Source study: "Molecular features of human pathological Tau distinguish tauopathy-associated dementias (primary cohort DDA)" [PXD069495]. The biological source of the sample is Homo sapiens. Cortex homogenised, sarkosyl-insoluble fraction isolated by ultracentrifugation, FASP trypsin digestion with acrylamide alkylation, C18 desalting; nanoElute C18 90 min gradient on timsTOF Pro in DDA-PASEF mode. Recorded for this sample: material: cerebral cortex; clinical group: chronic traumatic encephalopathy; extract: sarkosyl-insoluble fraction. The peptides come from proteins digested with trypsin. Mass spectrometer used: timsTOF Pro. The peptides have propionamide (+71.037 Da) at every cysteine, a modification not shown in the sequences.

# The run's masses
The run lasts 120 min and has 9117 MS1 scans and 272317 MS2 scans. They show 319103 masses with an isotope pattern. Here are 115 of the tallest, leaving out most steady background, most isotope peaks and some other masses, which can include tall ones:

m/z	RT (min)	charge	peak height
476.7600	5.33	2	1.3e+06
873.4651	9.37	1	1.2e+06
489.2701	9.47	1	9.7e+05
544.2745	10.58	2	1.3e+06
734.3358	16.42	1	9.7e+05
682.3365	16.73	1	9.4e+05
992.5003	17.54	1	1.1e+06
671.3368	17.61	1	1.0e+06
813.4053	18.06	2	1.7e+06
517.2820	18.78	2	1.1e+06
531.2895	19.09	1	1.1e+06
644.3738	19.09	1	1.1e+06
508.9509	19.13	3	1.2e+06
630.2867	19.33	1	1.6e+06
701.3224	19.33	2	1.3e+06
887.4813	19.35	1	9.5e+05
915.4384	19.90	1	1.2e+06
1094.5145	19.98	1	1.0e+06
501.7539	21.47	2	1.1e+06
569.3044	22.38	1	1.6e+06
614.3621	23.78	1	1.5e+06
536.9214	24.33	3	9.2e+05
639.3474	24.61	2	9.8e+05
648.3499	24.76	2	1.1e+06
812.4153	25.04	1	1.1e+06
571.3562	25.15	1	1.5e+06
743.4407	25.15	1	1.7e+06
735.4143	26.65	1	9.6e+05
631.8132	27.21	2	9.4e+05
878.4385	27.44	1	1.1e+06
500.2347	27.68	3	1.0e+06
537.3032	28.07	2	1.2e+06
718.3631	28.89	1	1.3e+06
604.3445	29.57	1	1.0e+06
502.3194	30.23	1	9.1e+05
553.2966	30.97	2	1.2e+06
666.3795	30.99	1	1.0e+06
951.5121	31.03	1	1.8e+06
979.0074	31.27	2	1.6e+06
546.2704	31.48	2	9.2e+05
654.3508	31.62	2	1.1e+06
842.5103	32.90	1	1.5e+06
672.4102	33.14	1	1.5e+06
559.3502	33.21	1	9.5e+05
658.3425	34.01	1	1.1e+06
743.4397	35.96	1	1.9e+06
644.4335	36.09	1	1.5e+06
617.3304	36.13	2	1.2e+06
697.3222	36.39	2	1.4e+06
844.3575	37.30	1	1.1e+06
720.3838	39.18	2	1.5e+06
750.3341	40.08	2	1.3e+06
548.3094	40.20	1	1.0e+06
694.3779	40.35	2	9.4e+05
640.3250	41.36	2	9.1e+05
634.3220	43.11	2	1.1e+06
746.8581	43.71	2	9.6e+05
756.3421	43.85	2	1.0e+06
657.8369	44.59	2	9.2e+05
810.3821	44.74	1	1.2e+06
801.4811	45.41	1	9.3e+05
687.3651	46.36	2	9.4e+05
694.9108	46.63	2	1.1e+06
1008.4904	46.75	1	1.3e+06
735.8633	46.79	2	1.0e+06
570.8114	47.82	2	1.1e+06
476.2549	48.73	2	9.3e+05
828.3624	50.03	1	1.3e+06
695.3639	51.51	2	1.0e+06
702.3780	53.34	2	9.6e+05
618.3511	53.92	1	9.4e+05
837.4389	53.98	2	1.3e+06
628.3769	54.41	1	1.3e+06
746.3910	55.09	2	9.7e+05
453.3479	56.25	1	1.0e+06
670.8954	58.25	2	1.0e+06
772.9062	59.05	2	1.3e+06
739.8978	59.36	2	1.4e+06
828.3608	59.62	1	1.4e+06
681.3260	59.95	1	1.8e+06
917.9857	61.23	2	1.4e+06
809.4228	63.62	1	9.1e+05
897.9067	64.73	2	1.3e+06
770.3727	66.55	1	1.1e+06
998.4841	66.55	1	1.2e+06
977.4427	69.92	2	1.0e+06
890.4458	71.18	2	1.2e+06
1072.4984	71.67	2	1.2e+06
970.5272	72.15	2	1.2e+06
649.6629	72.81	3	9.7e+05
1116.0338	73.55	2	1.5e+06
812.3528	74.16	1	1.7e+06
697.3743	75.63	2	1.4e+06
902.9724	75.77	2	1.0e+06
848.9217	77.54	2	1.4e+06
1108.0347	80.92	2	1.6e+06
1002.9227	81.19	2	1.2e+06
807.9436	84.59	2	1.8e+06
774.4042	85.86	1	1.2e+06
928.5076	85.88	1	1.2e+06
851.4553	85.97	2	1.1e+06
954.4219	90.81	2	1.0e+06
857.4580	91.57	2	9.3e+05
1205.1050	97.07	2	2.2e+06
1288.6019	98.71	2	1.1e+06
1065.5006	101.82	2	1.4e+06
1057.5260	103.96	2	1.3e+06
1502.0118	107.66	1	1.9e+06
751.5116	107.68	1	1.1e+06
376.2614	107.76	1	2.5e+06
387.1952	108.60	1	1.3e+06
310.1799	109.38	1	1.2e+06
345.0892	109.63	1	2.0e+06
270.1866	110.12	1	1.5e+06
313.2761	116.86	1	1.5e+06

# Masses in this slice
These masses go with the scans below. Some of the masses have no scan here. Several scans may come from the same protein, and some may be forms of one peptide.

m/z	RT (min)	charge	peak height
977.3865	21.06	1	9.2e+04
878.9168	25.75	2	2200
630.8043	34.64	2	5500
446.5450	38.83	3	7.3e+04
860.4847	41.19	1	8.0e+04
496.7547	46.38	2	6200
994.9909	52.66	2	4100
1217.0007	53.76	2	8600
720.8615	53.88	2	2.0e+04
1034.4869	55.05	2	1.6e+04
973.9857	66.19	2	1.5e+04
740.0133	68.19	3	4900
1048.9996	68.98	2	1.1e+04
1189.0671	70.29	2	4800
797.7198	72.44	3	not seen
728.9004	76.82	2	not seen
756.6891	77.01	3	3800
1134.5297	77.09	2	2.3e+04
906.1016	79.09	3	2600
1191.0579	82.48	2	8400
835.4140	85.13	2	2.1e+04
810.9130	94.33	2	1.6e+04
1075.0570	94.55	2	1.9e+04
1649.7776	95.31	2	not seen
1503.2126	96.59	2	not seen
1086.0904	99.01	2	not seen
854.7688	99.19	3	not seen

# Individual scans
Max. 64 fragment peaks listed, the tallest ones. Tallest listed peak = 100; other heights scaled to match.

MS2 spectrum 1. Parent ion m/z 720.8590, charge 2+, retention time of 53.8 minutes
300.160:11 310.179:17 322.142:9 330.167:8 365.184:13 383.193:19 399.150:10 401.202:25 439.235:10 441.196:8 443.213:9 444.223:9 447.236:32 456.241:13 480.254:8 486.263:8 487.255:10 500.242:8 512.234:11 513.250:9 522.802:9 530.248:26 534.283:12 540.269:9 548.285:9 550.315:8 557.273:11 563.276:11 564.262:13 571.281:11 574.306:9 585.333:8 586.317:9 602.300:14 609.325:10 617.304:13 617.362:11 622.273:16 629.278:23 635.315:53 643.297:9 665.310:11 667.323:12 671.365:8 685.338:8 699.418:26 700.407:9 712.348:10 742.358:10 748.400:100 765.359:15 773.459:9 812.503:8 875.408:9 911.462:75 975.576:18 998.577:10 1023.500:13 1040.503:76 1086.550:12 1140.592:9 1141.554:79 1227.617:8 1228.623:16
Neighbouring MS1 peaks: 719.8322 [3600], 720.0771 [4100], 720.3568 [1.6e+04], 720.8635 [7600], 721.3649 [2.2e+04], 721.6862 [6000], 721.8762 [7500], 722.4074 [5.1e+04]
Best match: ADLTEYLSTHYK
Assignment confidence: firm
Fragment assignments: 300.160 = b3+, 310.179 = y2+, 330.167 = int. DLT, 383.193 = b4-H2O+, 401.202 = b4+, 447.236 = y3+, 456.241 = y7++, 512.234 = b5-H2O+, 530.248 = b5+, 548.285 = y4+, 557.273 = b10-H2O++, 571.281 = y9++, 617.304 = y5-H2O+, 635.315 = y5+, 685.338 = y11++, 712.348 = p-NH3++, 748.400 = y6+, 875.408 = b8-H2O+, 911.462 = y7+, 1040.503 = y8+, 1141.554 = y9+

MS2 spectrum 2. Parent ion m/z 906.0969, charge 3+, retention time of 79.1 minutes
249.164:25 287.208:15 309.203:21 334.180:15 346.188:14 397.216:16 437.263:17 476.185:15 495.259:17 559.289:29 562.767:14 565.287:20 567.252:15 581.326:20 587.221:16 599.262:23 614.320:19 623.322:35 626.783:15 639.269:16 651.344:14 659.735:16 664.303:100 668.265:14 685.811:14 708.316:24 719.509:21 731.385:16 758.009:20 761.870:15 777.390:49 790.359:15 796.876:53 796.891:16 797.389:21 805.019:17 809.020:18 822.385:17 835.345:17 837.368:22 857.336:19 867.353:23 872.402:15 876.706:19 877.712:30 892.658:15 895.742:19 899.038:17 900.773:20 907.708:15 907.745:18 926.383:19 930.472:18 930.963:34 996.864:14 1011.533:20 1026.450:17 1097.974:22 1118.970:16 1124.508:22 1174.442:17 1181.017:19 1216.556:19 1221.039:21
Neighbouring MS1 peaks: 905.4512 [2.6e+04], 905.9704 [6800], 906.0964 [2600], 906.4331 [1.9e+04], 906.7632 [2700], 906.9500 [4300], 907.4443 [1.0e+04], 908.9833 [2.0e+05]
Best match: YIYDQCPAVAGYGPIEQLPDYNR
Assignment confidence: tentative
Fragment assignments: 249.164 = a2+, 559.289 = int. PAVAGY, 565.287 = y9-H2O++, 567.252 = y4+, 581.326 = int. PIEQL, 664.303 = y5+, 777.390 = y6+, 796.891 = y14++, 797.389 = y14++ iso1, 857.336 = b6+, 930.472 = y17++, 1124.508 = b9+

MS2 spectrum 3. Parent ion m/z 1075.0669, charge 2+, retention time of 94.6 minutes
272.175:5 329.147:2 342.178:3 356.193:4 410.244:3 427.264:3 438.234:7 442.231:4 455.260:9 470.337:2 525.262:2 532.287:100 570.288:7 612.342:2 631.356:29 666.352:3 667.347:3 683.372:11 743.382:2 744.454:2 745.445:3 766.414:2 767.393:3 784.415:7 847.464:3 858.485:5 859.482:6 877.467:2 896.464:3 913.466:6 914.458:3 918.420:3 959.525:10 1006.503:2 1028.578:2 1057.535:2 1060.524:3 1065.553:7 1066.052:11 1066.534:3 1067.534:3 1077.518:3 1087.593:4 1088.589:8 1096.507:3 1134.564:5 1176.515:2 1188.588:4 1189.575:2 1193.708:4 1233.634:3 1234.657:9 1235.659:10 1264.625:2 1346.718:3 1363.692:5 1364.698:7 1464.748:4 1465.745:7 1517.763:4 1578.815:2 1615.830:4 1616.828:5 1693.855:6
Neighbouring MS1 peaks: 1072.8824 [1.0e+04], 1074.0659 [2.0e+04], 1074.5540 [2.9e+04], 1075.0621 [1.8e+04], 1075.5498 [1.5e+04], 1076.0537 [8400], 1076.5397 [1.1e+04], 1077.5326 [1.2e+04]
Best match: [Formyl]-LSRADLTEYLSTHYKAPR
Assignment confidence: speculative
Fragment assignments: 272.175 = y2+, 666.352 = b6-H2O+, 667.347 = b6-NH3+, 767.393 = b7-H2O+, 896.464 = b8-H2O+, 914.458 = b8+, 959.525 = y8+, 1066.052 = p-H2O++, 1066.534 = p-NH3++, 1077.518 = b9+, 1235.659 = y10+, 1364.698 = y11+, 1465.745 = y12+, 1578.815 = y13+, 1693.855 = y14+

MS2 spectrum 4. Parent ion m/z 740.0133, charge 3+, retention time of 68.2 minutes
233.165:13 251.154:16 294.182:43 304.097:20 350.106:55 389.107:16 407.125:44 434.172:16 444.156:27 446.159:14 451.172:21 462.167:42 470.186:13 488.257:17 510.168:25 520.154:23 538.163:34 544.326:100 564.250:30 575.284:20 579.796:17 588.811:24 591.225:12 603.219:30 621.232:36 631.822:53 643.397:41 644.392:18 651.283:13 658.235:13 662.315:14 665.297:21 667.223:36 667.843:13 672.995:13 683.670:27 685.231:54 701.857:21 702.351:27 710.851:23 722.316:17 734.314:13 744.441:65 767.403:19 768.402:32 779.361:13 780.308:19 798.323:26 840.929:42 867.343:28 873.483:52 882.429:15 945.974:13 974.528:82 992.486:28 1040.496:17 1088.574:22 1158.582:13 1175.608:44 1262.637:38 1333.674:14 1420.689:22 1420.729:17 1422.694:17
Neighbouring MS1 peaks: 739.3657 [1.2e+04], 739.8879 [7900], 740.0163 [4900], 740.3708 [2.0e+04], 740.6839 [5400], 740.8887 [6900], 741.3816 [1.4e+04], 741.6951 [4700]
Best match: SM[Oxidation]DGMFLSASSNTETVHIFK
Assignment confidence: firm
Fragment assignments: 294.182 = y2+, 304.097 = int. DGM, 350.106 = b3+, 389.107 = b4-H2O+, 407.125 = b4+, 510.168 = a5+, 520.154 = b5-H2O+, 538.163 = b5+, 544.326 = y4+, 579.796 = y10-NH3++, 621.232 = b6-CH4SO+, 631.822 = y11++, 643.397 = y5+, 667.223 = b6-H2O+, 685.231 = b6+, 701.857 = y13-H2O++, 702.351 = y13-NH3++, 710.851 = y13++, 734.314 = b7-CH4SO+, 744.441 = y6+, 767.403 = y14++, 780.308 = b7-H2O+, 798.323 = b7+, 840.929 = y15++, 867.343 = b8-H2O+, 873.483 = y7+, 974.528 = y8+, 992.486 = y18++, 1088.574 = y9+, 1158.582 = y10-NH3+, 1175.608 = y10+, 1262.637 = y11+, 1333.674 = y12+, 1420.689 = y13+

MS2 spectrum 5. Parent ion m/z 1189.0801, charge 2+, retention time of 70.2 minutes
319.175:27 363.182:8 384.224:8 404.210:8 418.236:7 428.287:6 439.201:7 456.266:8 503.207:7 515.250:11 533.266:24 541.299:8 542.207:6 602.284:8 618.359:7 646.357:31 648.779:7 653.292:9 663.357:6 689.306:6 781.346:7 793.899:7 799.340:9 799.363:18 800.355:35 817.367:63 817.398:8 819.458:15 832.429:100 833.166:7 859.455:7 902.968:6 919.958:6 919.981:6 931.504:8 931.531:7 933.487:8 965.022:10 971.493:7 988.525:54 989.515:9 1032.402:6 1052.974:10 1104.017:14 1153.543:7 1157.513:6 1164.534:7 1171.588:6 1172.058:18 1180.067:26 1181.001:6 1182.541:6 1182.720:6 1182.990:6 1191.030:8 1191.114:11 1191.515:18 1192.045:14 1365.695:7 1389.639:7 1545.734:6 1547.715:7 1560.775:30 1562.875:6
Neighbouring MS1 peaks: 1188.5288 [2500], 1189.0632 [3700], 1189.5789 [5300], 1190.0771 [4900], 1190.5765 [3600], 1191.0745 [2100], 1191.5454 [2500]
Best match: VASEQSSQPTCTVGVWIDVGSR
Assignment confidence: firm
Fragment assignments: 319.175 = y3+, 418.236 = y4+, 515.250 = b5+, 533.266 = y5+, 602.284 = b6+, 646.357 = y6+, 689.306 = b7+, 799.363 = b8-H2O+, 800.355 = b8-NH3+, 817.367 = b8+, 832.429 = y7+, 931.504 = y8+, 971.493 = y9-NH3+, 988.525 = y9+, 1104.017 = y20++, 1171.588 = y11-NH3+, 1180.067 = p-H2O++, 1389.639 = b13+, 1545.734 = b15+, 1560.775 = y14+

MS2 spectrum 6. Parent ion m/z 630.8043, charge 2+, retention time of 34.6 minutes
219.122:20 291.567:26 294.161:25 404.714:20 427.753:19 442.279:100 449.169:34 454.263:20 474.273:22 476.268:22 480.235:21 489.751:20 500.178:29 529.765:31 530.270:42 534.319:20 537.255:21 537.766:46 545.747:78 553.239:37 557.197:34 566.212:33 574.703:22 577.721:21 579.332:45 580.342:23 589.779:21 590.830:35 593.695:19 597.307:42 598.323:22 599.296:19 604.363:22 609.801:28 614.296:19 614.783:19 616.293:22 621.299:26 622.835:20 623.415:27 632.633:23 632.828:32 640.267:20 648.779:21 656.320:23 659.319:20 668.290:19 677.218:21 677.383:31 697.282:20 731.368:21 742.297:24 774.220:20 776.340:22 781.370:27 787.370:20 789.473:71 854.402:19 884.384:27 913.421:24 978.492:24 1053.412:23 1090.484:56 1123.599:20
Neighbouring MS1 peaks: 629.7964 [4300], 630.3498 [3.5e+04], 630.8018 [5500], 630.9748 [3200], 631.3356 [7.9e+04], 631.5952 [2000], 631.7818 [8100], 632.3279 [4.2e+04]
Best match: GLGECHLMMAK
Assignment confidence: good
Fragment assignments: 480.235 = y4+, 545.747 = y9++, 668.290 = b6+, 781.370 = b7+, 1090.484 = y9+

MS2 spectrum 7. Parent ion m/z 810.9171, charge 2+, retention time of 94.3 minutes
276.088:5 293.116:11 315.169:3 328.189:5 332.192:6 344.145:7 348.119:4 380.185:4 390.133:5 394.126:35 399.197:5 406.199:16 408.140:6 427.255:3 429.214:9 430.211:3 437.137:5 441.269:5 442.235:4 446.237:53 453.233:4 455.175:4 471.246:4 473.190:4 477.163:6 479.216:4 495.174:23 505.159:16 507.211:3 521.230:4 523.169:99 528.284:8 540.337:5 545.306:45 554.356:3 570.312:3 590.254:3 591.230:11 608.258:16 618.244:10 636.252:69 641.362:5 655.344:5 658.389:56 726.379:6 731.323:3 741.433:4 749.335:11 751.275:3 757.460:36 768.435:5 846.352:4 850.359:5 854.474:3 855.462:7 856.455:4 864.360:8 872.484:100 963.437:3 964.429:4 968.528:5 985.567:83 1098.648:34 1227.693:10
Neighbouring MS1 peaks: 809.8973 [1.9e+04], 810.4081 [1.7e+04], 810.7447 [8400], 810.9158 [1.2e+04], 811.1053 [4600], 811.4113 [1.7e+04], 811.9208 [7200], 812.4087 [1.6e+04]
Best match: DDYELIDVLVNNAK
Assignment confidence: firm
Fragment assignments: 293.116 = int. YE, 315.169 = y3-NH3+, 328.189 = int. IDV, 332.192 = y3+, 390.133 = int. DYE-H2O, 394.126 = b3+, 399.197 = int. VNNA, 406.199 = int. YEL, 408.140 = int. DYE, 427.255 = int. DVLV, 429.214 = y4-NH3+, 441.269 = int. LIDV, 446.237 = y4+, 471.246 = int. ELID, 495.174 = a4+, 505.159 = b4-H2O+, 523.169 = b4+, 528.284 = y5-NH3+, 545.306 = y5+, 608.258 = a5+, 618.244 = b5-H2O+, 636.252 = b5+, 641.362 = y6-NH3+, 658.389 = y6+, 731.323 = b6-H2O+, 749.335 = b6+, 757.460 = y7+, 846.352 = b7-H2O+, 854.474 = y8-H2O+, 855.462 = y8-NH3+, 864.360 = b7+, 872.484 = y8+, 963.437 = b8+, 968.528 = y9-NH3+, 985.567 = y9+, 1098.648 = y10+, 1227.693 = y11+

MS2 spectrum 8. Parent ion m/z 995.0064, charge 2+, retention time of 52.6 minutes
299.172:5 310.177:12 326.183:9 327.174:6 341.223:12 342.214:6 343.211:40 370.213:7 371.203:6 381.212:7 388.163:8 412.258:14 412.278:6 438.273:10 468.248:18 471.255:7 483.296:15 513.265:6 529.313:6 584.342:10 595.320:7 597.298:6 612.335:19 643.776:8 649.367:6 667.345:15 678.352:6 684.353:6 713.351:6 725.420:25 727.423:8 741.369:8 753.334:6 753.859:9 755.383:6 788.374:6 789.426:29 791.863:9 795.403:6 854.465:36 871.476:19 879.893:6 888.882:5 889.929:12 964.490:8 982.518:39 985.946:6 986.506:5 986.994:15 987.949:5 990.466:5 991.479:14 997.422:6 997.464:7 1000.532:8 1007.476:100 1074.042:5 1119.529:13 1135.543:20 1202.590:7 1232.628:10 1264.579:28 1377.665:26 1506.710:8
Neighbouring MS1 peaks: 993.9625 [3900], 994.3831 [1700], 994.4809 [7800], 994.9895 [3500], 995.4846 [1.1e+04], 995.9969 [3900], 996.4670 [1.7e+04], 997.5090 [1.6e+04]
Best match: IGVAAAELEQPDQAQSAYK
Assignment confidence: firm
Fragment assignments: 299.172 = int. GVAA, 310.177 = y2+, 341.223 = b4+, 381.212 = y3+, 412.258 = b5+, 468.248 = y4+, 483.296 = b6+, 584.342 = a7+, 612.335 = b7+, 667.345 = y6+, 725.420 = b8+, 753.859 = y13++, 795.403 = y7+, 854.465 = b9+, 982.518 = b10+, 990.466 = y9-NH3+, 1007.476 = y9+, 1135.543 = y10+, 1264.579 = y11+, 1377.665 = y12+, 1506.710 = y13+

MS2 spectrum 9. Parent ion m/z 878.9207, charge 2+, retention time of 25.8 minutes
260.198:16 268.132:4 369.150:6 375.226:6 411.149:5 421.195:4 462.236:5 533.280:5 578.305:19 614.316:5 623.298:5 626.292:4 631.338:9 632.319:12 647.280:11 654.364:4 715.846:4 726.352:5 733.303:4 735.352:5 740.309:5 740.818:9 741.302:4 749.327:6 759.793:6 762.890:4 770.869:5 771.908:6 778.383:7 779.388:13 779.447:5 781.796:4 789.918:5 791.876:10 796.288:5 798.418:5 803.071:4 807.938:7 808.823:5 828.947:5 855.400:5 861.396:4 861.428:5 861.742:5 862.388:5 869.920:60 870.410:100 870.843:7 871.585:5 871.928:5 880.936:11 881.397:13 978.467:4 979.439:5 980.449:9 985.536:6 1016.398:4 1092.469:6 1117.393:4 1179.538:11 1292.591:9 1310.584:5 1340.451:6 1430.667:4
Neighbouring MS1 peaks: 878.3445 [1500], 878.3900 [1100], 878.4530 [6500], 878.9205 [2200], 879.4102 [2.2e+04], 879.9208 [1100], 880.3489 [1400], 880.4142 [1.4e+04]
Best match: QAQHLAETGSNMNDLK
Assignment confidence: good
Fragment assignments: 260.198 = y2+, 375.226 = y3+, 578.305 = b5+, 631.338 = b6-H2O+, 632.319 = b6-NH3+, 740.309 = b14-H2O++, 740.818 = b14-NH3++, 749.327 = b14++, 770.869 = y14-NH3++, 778.383 = b7+, 861.428 = b8-H2O+, 869.920 = p-H2O++, 870.410 = p-NH3++, 979.439 = y9+, 1179.538 = y11+

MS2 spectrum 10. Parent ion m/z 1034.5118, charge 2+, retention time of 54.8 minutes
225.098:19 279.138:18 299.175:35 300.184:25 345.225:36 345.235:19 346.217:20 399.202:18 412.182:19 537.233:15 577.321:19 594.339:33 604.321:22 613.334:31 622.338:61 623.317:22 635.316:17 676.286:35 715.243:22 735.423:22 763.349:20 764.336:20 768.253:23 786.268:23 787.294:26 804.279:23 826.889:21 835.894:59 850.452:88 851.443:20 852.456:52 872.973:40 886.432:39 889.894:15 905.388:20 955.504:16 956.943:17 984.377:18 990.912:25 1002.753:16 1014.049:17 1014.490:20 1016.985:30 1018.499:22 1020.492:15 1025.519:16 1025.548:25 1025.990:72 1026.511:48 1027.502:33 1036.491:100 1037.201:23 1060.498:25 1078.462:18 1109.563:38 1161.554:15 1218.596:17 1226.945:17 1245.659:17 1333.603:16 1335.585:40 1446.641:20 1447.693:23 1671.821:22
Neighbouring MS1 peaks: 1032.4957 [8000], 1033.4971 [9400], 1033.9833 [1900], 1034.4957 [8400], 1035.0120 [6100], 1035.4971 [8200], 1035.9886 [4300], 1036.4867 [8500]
Best match: NALVSHLDGTTPVCEDIGR
Assignment confidence: firm
Fragment assignments: 299.175 = b3+, 345.225 = y3+, 594.339 = a6+, 604.321 = b6-H2O+, 622.338 = b6+, 735.423 = b7+, 763.349 = y6+, 826.889 = y15-H2O++, 835.894 = y15++, 850.452 = b8+, 1025.519 = p-H2O++, 1025.990 = p-NH3++, 1060.498 = y9+, 1109.563 = b11+, 1161.554 = y10+, 1218.596 = y11+, 1333.603 = y12+

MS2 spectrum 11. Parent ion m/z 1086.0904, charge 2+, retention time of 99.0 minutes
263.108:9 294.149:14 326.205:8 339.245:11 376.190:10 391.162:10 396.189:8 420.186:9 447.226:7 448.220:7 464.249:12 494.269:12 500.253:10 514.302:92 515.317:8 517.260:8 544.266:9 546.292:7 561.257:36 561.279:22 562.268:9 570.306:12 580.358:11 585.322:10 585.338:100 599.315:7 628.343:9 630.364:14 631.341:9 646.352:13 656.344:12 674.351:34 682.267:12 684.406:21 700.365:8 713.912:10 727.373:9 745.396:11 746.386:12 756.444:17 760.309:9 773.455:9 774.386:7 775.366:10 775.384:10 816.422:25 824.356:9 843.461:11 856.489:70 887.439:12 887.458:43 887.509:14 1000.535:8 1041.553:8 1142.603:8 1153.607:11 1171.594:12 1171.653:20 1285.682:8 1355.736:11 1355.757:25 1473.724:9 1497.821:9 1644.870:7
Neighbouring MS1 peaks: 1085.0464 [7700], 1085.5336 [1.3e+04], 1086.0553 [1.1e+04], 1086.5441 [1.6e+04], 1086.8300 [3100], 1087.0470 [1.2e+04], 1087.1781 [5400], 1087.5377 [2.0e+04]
Best match: no peptide assigned

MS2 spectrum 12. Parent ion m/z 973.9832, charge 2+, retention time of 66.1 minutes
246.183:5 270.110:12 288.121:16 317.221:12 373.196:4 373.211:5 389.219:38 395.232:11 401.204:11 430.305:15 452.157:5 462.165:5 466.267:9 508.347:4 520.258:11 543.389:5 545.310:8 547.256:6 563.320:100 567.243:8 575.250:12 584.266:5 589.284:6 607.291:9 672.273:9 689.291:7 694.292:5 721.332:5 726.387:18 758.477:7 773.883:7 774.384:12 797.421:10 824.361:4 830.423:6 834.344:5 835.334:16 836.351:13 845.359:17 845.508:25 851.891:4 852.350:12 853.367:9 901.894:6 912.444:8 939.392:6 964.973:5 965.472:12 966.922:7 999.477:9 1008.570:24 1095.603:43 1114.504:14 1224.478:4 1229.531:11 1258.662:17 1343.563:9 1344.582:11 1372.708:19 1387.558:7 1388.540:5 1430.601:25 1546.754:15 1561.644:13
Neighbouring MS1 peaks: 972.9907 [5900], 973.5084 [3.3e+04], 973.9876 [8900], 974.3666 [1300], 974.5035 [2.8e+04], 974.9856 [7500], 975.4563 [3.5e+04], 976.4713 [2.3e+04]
Best match: GTEICNYSYSNTILAVK
Assignment confidence: firm
Fragment assignments: 246.183 = y2+, 270.110 = b3-H2O+, 288.121 = b3+, 317.221 = y3+, 373.211 = a4+, 401.204 = b4+, 430.305 = y4+, 452.157 = int. CNY, 543.389 = y5+, 547.256 = a5+, 575.250 = b5+, 672.273 = b6-NH3+, 689.291 = b6+, 758.477 = y7+, 773.883 = y13++, 774.384 = y13++ iso1, 824.361 = a7+, 830.423 = y14++, 834.344 = b7-H2O+, 835.334 = b7-NH3+, 845.508 = y8+, 852.350 = b7+, 939.392 = b8+, 964.973 = p-H2O++, 965.472 = p-NH3++, 1008.570 = y9+, 1095.603 = y10+, 1258.662 = y11+, 1372.708 = y12+, 1387.558 = b12-NH3+, 1546.754 = y13+

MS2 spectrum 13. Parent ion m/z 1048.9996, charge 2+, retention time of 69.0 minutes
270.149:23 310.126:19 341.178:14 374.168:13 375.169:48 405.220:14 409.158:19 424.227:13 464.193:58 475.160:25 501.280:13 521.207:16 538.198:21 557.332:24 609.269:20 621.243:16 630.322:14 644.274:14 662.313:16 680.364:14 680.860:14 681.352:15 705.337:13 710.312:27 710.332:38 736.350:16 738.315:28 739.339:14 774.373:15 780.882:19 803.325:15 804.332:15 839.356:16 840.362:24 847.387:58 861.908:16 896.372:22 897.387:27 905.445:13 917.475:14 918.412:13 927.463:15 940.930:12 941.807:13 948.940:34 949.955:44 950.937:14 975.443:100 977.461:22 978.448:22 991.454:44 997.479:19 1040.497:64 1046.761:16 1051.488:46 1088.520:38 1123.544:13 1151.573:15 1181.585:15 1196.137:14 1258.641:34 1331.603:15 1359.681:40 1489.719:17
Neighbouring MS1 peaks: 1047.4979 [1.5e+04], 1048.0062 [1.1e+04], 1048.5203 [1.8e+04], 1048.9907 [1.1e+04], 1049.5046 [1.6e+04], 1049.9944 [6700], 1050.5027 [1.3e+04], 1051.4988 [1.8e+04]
Best match: SICYAETGLLGAHFVCDR
Assignment confidence: firm
Fragment assignments: 375.169 = b3+, 464.193 = y3+, 538.198 = int. CYAE, 609.269 = b5+, 710.312 = a6+, 710.332 = y5+, 736.350 = y13-NH3++, 738.315 = b6+, 839.356 = b7+, 847.387 = y6+, 861.908 = y15++, 896.372 = b8+, 918.412 = y7+, 948.940 = y16++, 975.443 = y8+, 991.454 = b9-H2O+, 1040.497 = p-NH3++, 1088.520 = y9+, 1258.641 = y11+, 1359.681 = y12+

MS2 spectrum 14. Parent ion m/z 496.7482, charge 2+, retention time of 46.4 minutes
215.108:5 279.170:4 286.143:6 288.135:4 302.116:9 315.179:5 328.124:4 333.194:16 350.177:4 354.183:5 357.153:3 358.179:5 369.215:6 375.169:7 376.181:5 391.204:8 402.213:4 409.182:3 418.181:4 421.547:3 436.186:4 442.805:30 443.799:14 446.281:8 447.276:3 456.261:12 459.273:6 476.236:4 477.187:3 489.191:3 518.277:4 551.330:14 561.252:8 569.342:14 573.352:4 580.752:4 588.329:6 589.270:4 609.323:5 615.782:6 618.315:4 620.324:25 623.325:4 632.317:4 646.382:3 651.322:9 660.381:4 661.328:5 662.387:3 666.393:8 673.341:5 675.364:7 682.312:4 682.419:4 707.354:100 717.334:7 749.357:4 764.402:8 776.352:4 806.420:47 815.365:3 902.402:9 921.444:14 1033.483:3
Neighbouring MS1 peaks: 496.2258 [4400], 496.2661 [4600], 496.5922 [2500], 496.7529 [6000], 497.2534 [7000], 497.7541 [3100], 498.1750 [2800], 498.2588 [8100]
Best match: ADVSCLWK
Assignment confidence: firm
Fragment assignments: 286.143 = b3+, 333.194 = y2+, 354.183 = y5++, 375.169 = int. SCL, 446.281 = y3+, 561.252 = int. SCLW, 620.324 = y4+, 707.354 = y5+, 806.420 = y6+, 921.444 = y7+

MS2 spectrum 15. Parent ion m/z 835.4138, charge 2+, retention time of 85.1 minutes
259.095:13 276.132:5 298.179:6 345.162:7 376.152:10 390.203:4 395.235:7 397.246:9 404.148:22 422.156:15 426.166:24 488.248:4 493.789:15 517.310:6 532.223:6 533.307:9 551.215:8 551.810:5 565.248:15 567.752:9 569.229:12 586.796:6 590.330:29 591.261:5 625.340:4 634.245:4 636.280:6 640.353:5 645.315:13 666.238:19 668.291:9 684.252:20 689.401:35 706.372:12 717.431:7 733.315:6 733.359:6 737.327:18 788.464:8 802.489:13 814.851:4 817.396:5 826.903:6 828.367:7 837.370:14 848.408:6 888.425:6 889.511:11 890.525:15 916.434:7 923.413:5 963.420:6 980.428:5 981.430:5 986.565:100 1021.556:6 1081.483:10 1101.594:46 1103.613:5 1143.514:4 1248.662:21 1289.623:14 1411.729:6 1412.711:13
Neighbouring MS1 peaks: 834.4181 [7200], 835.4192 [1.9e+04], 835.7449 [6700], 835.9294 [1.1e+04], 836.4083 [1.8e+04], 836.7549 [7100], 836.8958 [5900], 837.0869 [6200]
Best match: EEYFDPSIVGWTVK
Assignment confidence: firm
Fragment assignments: 259.095 = b2+, 298.179 = int. PSI, 397.246 = int. PSIV, 404.148 = b3-H2O+, 422.156 = b3+, 426.166 = int. YFD, 493.789 = y9++, 533.307 = y4+, 551.215 = b4-H2O+, 569.229 = b4+, 590.330 = y5+, 666.238 = b5-H2O+, 684.252 = b5+, 689.401 = y6+, 706.372 = y12++, 802.489 = y7+, 826.903 = p-NH3++, 889.511 = y8+, 963.420 = b8-H2O+, 981.430 = b8+, 986.565 = y9+, 1101.594 = y10+, 1248.662 = y11+, 1411.729 = y12+

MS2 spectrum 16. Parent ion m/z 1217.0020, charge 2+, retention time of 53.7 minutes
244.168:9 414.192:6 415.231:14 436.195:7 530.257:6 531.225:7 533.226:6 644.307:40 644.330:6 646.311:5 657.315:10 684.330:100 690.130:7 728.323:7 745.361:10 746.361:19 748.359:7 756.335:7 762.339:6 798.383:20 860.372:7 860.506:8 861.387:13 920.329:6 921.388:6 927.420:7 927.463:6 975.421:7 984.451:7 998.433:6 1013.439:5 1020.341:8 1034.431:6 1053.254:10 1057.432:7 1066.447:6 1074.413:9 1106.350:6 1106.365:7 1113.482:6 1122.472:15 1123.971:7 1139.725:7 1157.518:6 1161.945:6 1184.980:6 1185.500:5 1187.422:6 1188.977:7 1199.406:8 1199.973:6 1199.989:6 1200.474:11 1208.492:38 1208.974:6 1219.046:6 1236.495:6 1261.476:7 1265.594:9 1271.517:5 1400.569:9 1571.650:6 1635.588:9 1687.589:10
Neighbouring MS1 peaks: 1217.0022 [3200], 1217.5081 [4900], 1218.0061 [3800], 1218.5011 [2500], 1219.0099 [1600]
Best match: [Acetyl]-M[Oxidation]LNNLTDCEDGDGGANPGDGNPK
Assignment confidence: firm
Fragment assignments: 244.168 = y2+, 415.231 = y4+, 530.257 = y5+, 531.225 = b4+, 644.307 = b5+, 684.330 = y7+, 728.323 = b6-NH3+, 745.361 = b6+, 798.383 = y8+, 860.372 = b7+, 1034.431 = b8+, 1057.432 = y21-NH3++, 1113.482 = y22-H2O++, 1122.472 = y22++, 1208.492 = p-NH3++, 1261.476 = b10-NH3+, 1271.517 = b11-CH4SO+

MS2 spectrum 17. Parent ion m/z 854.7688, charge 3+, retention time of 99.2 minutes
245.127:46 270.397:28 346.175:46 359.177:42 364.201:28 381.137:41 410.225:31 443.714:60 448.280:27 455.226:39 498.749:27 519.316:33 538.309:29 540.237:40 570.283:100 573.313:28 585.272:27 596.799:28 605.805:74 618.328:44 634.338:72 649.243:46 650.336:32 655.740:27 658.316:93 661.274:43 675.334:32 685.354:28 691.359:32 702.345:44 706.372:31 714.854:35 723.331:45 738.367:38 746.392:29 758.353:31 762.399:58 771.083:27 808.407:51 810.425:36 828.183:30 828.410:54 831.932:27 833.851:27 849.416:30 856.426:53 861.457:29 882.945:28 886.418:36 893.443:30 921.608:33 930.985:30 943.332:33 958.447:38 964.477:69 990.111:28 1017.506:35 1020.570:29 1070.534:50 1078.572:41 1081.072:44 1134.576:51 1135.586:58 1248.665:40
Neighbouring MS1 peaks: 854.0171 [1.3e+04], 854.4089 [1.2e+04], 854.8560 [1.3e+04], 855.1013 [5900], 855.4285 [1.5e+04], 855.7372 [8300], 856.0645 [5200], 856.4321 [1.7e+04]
Best match: EPTTESLQALCALGLAMQDATLSK
Assignment confidence: good
Fragment assignments: 359.177 = int. ALC, 448.280 = y4+, 519.316 = y5+, 540.237 = b5-H2O+, 634.338 = y6+, 738.367 = y14-NH3++, 758.353 = b7+, 762.399 = y7+, 886.418 = b8+, 893.443 = y8+, 964.477 = y9+, 1070.534 = b10+, 1134.576 = y11+, 1135.586 = y11+ iso1

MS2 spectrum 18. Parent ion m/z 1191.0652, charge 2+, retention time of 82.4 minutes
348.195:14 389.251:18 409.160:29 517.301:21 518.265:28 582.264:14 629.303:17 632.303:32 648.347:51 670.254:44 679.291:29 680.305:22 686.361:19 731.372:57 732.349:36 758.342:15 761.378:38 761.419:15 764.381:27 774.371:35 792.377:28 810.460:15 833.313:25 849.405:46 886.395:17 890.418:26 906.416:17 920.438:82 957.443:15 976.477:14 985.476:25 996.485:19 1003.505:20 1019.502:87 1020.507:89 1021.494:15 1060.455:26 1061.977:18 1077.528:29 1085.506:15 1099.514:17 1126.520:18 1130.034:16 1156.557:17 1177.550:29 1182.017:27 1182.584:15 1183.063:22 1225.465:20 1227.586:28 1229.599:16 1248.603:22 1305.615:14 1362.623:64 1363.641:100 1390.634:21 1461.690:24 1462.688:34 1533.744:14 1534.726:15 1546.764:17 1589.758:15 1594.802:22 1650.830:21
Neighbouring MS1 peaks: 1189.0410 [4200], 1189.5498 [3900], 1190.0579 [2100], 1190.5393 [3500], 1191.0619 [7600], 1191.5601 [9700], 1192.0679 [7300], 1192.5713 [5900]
Best match: LAYTDDLGAVGGACLEDEASALR
Assignment confidence: firm
Fragment assignments: 348.195 = b3+, 517.301 = y5+, 679.291 = b6+, 761.378 = y7+, 764.381 = a7+, 774.371 = b7-H2O+, 792.377 = b7+, 849.405 = b8+, 890.418 = y8+, 920.438 = b9+, 985.476 = y9-H2O+, 1003.505 = y9+, 1019.502 = b10+, 1020.507 = b10+ iso1, 1177.550 = y10+, 1248.603 = y11+, 1305.615 = y12+, 1362.623 = y13+, 1461.690 = y14+, 1462.688 = y14+ iso1, 1589.758 = y16+

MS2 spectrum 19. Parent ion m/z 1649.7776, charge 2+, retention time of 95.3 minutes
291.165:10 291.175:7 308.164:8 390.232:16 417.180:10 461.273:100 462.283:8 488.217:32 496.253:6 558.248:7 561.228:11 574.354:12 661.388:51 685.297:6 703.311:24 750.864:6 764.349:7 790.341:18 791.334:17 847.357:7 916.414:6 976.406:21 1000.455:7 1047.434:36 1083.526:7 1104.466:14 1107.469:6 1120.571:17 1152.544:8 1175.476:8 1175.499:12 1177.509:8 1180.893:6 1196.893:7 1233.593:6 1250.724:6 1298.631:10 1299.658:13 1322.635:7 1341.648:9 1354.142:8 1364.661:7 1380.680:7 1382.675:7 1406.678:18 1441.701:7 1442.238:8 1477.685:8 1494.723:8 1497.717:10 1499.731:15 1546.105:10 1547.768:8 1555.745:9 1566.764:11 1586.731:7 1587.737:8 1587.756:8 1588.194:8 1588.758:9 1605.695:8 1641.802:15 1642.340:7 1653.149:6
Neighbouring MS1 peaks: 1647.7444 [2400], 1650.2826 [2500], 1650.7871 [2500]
Best match: [Acetyl]-M[Oxidation]NLASQSGEAGAGQLLFANFNQDNTSLAVGSK
Assignment confidence: firm
Fragment assignments: 291.165 = y3+, 390.232 = y4+, 417.180 = b3+, 461.273 = y5+, 488.217 = b4+, 574.354 = y6+, 661.388 = y7+, 685.297 = b6-H2O+, 703.311 = b6+, 790.341 = b7+, 847.357 = b8+, 976.406 = b9+, 1047.434 = b10+, 1104.466 = b11+, 1175.499 = b12+, 1233.593 = y12+, 1298.631 = y26++, 1354.142 = y27-NH3++, 1380.680 = y13+, 1441.701 = y29++, 1477.685 = y14-NH3+, 1494.723 = y14+, 1547.768 = y15-H2O+, 1586.731 = b16+, 1587.737 = b16+ iso1

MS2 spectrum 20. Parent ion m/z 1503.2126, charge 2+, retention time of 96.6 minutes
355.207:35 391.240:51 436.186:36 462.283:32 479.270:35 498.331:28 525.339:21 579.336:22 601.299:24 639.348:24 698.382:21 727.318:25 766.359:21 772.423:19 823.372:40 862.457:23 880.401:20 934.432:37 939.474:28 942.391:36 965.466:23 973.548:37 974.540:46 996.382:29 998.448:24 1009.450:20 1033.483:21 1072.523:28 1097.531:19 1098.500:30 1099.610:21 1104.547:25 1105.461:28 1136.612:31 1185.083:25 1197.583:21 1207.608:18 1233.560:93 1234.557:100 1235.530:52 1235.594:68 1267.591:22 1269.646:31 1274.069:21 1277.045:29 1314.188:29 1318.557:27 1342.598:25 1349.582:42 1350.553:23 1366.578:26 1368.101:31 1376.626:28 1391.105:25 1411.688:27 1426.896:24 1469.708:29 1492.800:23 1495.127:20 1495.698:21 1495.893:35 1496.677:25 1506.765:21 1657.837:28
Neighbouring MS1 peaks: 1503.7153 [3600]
Best match: LLVGAADGYLYMYNLDPQEGGECALMK
Assignment confidence: good
Fragment assignments: 391.240 = y3+, 462.283 = y4+, 525.339 = b6+, 973.548 = b10+, 1136.612 = b11+, 1233.560 = y11+, 1234.557 = y11+ iso1, 1657.837 = b15+

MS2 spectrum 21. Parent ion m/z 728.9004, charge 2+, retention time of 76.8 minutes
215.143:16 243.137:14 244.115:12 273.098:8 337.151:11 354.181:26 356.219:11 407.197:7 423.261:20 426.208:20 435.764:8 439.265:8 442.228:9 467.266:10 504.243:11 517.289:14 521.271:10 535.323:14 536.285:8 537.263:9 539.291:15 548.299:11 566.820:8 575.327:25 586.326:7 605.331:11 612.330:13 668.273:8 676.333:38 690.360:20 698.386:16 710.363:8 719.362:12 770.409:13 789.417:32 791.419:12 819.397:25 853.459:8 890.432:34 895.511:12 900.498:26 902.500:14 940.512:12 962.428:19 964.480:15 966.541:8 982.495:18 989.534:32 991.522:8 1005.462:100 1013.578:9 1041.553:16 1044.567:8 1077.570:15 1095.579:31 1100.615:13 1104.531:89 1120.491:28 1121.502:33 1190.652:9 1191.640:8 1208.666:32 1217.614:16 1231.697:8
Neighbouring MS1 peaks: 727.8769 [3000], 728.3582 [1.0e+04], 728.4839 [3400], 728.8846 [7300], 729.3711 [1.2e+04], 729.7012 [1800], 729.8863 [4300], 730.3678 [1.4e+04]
Best match: ELNSLGRPDILVM
Assignment confidence: firm
Fragment assignments: 243.137 = b2+, 426.208 = int. GRPD, 548.299 = b10++, 770.409 = b7+, 900.498 = y8+, 964.480 = b9-H2O+, 982.495 = b9+, 1013.578 = y9+, 1077.570 = b10-H2O+, 1095.579 = b10+, 1100.615 = y10+, 1190.652 = b11-H2O+, 1191.640 = b11-NH3+, 1208.666 = b11+

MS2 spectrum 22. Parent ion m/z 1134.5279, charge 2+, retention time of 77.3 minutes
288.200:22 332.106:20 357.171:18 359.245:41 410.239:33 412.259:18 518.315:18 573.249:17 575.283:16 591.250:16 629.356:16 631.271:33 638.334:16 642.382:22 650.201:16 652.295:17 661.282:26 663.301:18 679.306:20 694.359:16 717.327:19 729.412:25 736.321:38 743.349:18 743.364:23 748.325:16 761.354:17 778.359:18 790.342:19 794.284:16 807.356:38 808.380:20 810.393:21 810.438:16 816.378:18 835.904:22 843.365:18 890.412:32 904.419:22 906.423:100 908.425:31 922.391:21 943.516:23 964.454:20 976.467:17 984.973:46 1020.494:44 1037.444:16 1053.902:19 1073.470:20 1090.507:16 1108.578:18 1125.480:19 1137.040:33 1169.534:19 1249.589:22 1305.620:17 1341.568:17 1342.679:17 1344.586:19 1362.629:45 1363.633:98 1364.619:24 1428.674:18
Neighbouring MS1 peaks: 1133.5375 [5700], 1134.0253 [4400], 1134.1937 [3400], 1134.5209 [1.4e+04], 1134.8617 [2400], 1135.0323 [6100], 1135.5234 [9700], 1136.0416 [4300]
Relative to scan 18, the neutral mass is about 113.07 Da lighter. The peaks in common include scan 18's y8+, y12+ and y13+. Shifted by that mass: scan 18's b7+ to 679.306 (b6+ here), b8+ to 736.321 (b7+ here), b9+ to 807.356 (b8+ here), b10+ to 906.423 (b9+ here).
Best match: AYTDDLGAVGGACLEDEASALR
Assignment confidence: good
Fragment assignments: 288.200 = y2+, 359.245 = y3+, 661.282 = b6-H2O+, 679.306 = b6+, 736.321 = b7+, 743.364 = y7-H2O+, 807.356 = b8+, 890.412 = y8+, 906.423 = b9+, 1073.470 = b12-H2O+, 1090.507 = y21-NH3++, 1305.620 = y12+, 1362.629 = y13+

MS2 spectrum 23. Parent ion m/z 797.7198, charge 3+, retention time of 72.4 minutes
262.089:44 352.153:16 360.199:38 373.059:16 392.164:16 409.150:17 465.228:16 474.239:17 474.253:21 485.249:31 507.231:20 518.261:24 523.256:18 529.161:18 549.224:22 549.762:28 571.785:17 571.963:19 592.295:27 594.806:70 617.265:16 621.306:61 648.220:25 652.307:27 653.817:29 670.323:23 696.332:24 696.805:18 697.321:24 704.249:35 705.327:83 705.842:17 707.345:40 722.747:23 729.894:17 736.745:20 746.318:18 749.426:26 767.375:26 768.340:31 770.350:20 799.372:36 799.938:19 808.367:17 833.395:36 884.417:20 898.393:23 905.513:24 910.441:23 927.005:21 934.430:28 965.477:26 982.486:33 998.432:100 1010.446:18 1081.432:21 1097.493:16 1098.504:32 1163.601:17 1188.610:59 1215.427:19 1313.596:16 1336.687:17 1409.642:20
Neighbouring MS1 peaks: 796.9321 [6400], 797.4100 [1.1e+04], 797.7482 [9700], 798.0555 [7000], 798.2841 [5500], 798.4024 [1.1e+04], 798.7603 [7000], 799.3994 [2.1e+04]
Best match: VLM[Oxidation]ASTSYLPSQVTEM[Oxidation]FNQGR
Assignment confidence: good
Fragment assignments: 409.150 = int. M[Oxidation]FN, 465.228 = int. TSYL, 474.239 = y4+, 518.261 = b5+, 621.306 = y5+, 696.805 = y12-NH3++, 705.327 = y12++, 768.340 = y6+, 934.430 = y8-CH4SO+, 982.486 = b9+, 998.432 = y8+, 1097.493 = y9+, 1409.642 = y12+

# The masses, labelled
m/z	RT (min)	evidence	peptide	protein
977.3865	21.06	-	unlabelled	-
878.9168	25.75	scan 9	QAQHLAETGSNMNDLK	SKIC3
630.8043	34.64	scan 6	GLGECHLMMAK	SKIC3
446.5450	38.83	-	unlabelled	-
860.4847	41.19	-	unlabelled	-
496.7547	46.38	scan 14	ADVSCLWK	SKIC3
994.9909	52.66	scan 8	IGVAAAELEQPDQAQSAYK	SKIC3
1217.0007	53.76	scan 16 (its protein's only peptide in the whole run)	[Acetyl]-M[Oxidation]LNNLTDCEDGDGGANPGDGNPK	SLC12A5 (rests on one peptide)
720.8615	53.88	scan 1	ADLTEYLSTHYK	UQCRC1
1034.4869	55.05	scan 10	NALVSHLDGTTPVCEDIGR	UQCRC1
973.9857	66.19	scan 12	GTEICNYSYSNTILAVK	WIPI2
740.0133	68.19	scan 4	SM[Oxidation]DGMFLSASSNTETVHIFK	WIPI2
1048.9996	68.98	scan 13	SICYAETGLLGAHFVCDR	UQCRC1
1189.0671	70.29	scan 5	VASEQSSQPTCTVGVWIDVGSR	UQCRC1
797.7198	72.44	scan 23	VLM[Oxidation]ASTSYLPSQVTEM[Oxidation]FNQGR	WIPI2
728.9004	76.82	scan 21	ELNSLGRPDILVM	MMUT
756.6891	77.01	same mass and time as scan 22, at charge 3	AYTDDLGAVGGACLEDEASALR	WIPI2
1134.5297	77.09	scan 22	AYTDDLGAVGGACLEDEASALR	WIPI2
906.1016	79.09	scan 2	YIYDQCPAVAGYGPIEQLPDYNR (uncertain)	UQCRC1, if the peptide is right
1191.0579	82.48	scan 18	LAYTDDLGAVGGACLEDEASALR	WIPI2
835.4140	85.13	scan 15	EEYFDPSIVGWTVK	APOB
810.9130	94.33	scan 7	DDYELIDVLVNNAK	SKIC3
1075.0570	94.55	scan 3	[Formyl]-LSRADLTEYLSTHYKAPR (only a guess)	UQCRC1, if the peptide is right
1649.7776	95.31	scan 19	[Acetyl]-M[Oxidation]NLASQSGEAGAGQLLFANFNQDNTSLAVGSK	a variant or close relative of WIPI2
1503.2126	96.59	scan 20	LLVGAADGYLYMYNLDPQEGGECALMK	WIPI2
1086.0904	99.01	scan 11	unlabelled	-
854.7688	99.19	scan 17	EPTTESLQALCALGLAMQDATLSK	SKIC3

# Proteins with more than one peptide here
- Scans 1, 5, 10 and 13: 4 peptides of Cytochrome b-c1 complex subunit 1, mitochondrial (UQCRC1, P31930). These scans cover residues 59-80, 214-225, 345-362 and 397-415 of its 480 residues. Scans 2 and 3 may belong here too.
- Scans 4, 12, 18, 19, 20, 22 and 23: 7 peptides of WD repeat domain phosphoinositide-interacting protein 2 (WIPI2, Q9Y4P8) or of its close relatives.
- Scans 6, 7, 8, 9, 14 and 17: 6 peptides of Superkiller complex protein 3 (SKIC3, Q6PGP7). These scans cover residues 46-64, 671-681, 711-718, 789-804, 1119-1142 and 1534-1547 of its 1564 residues.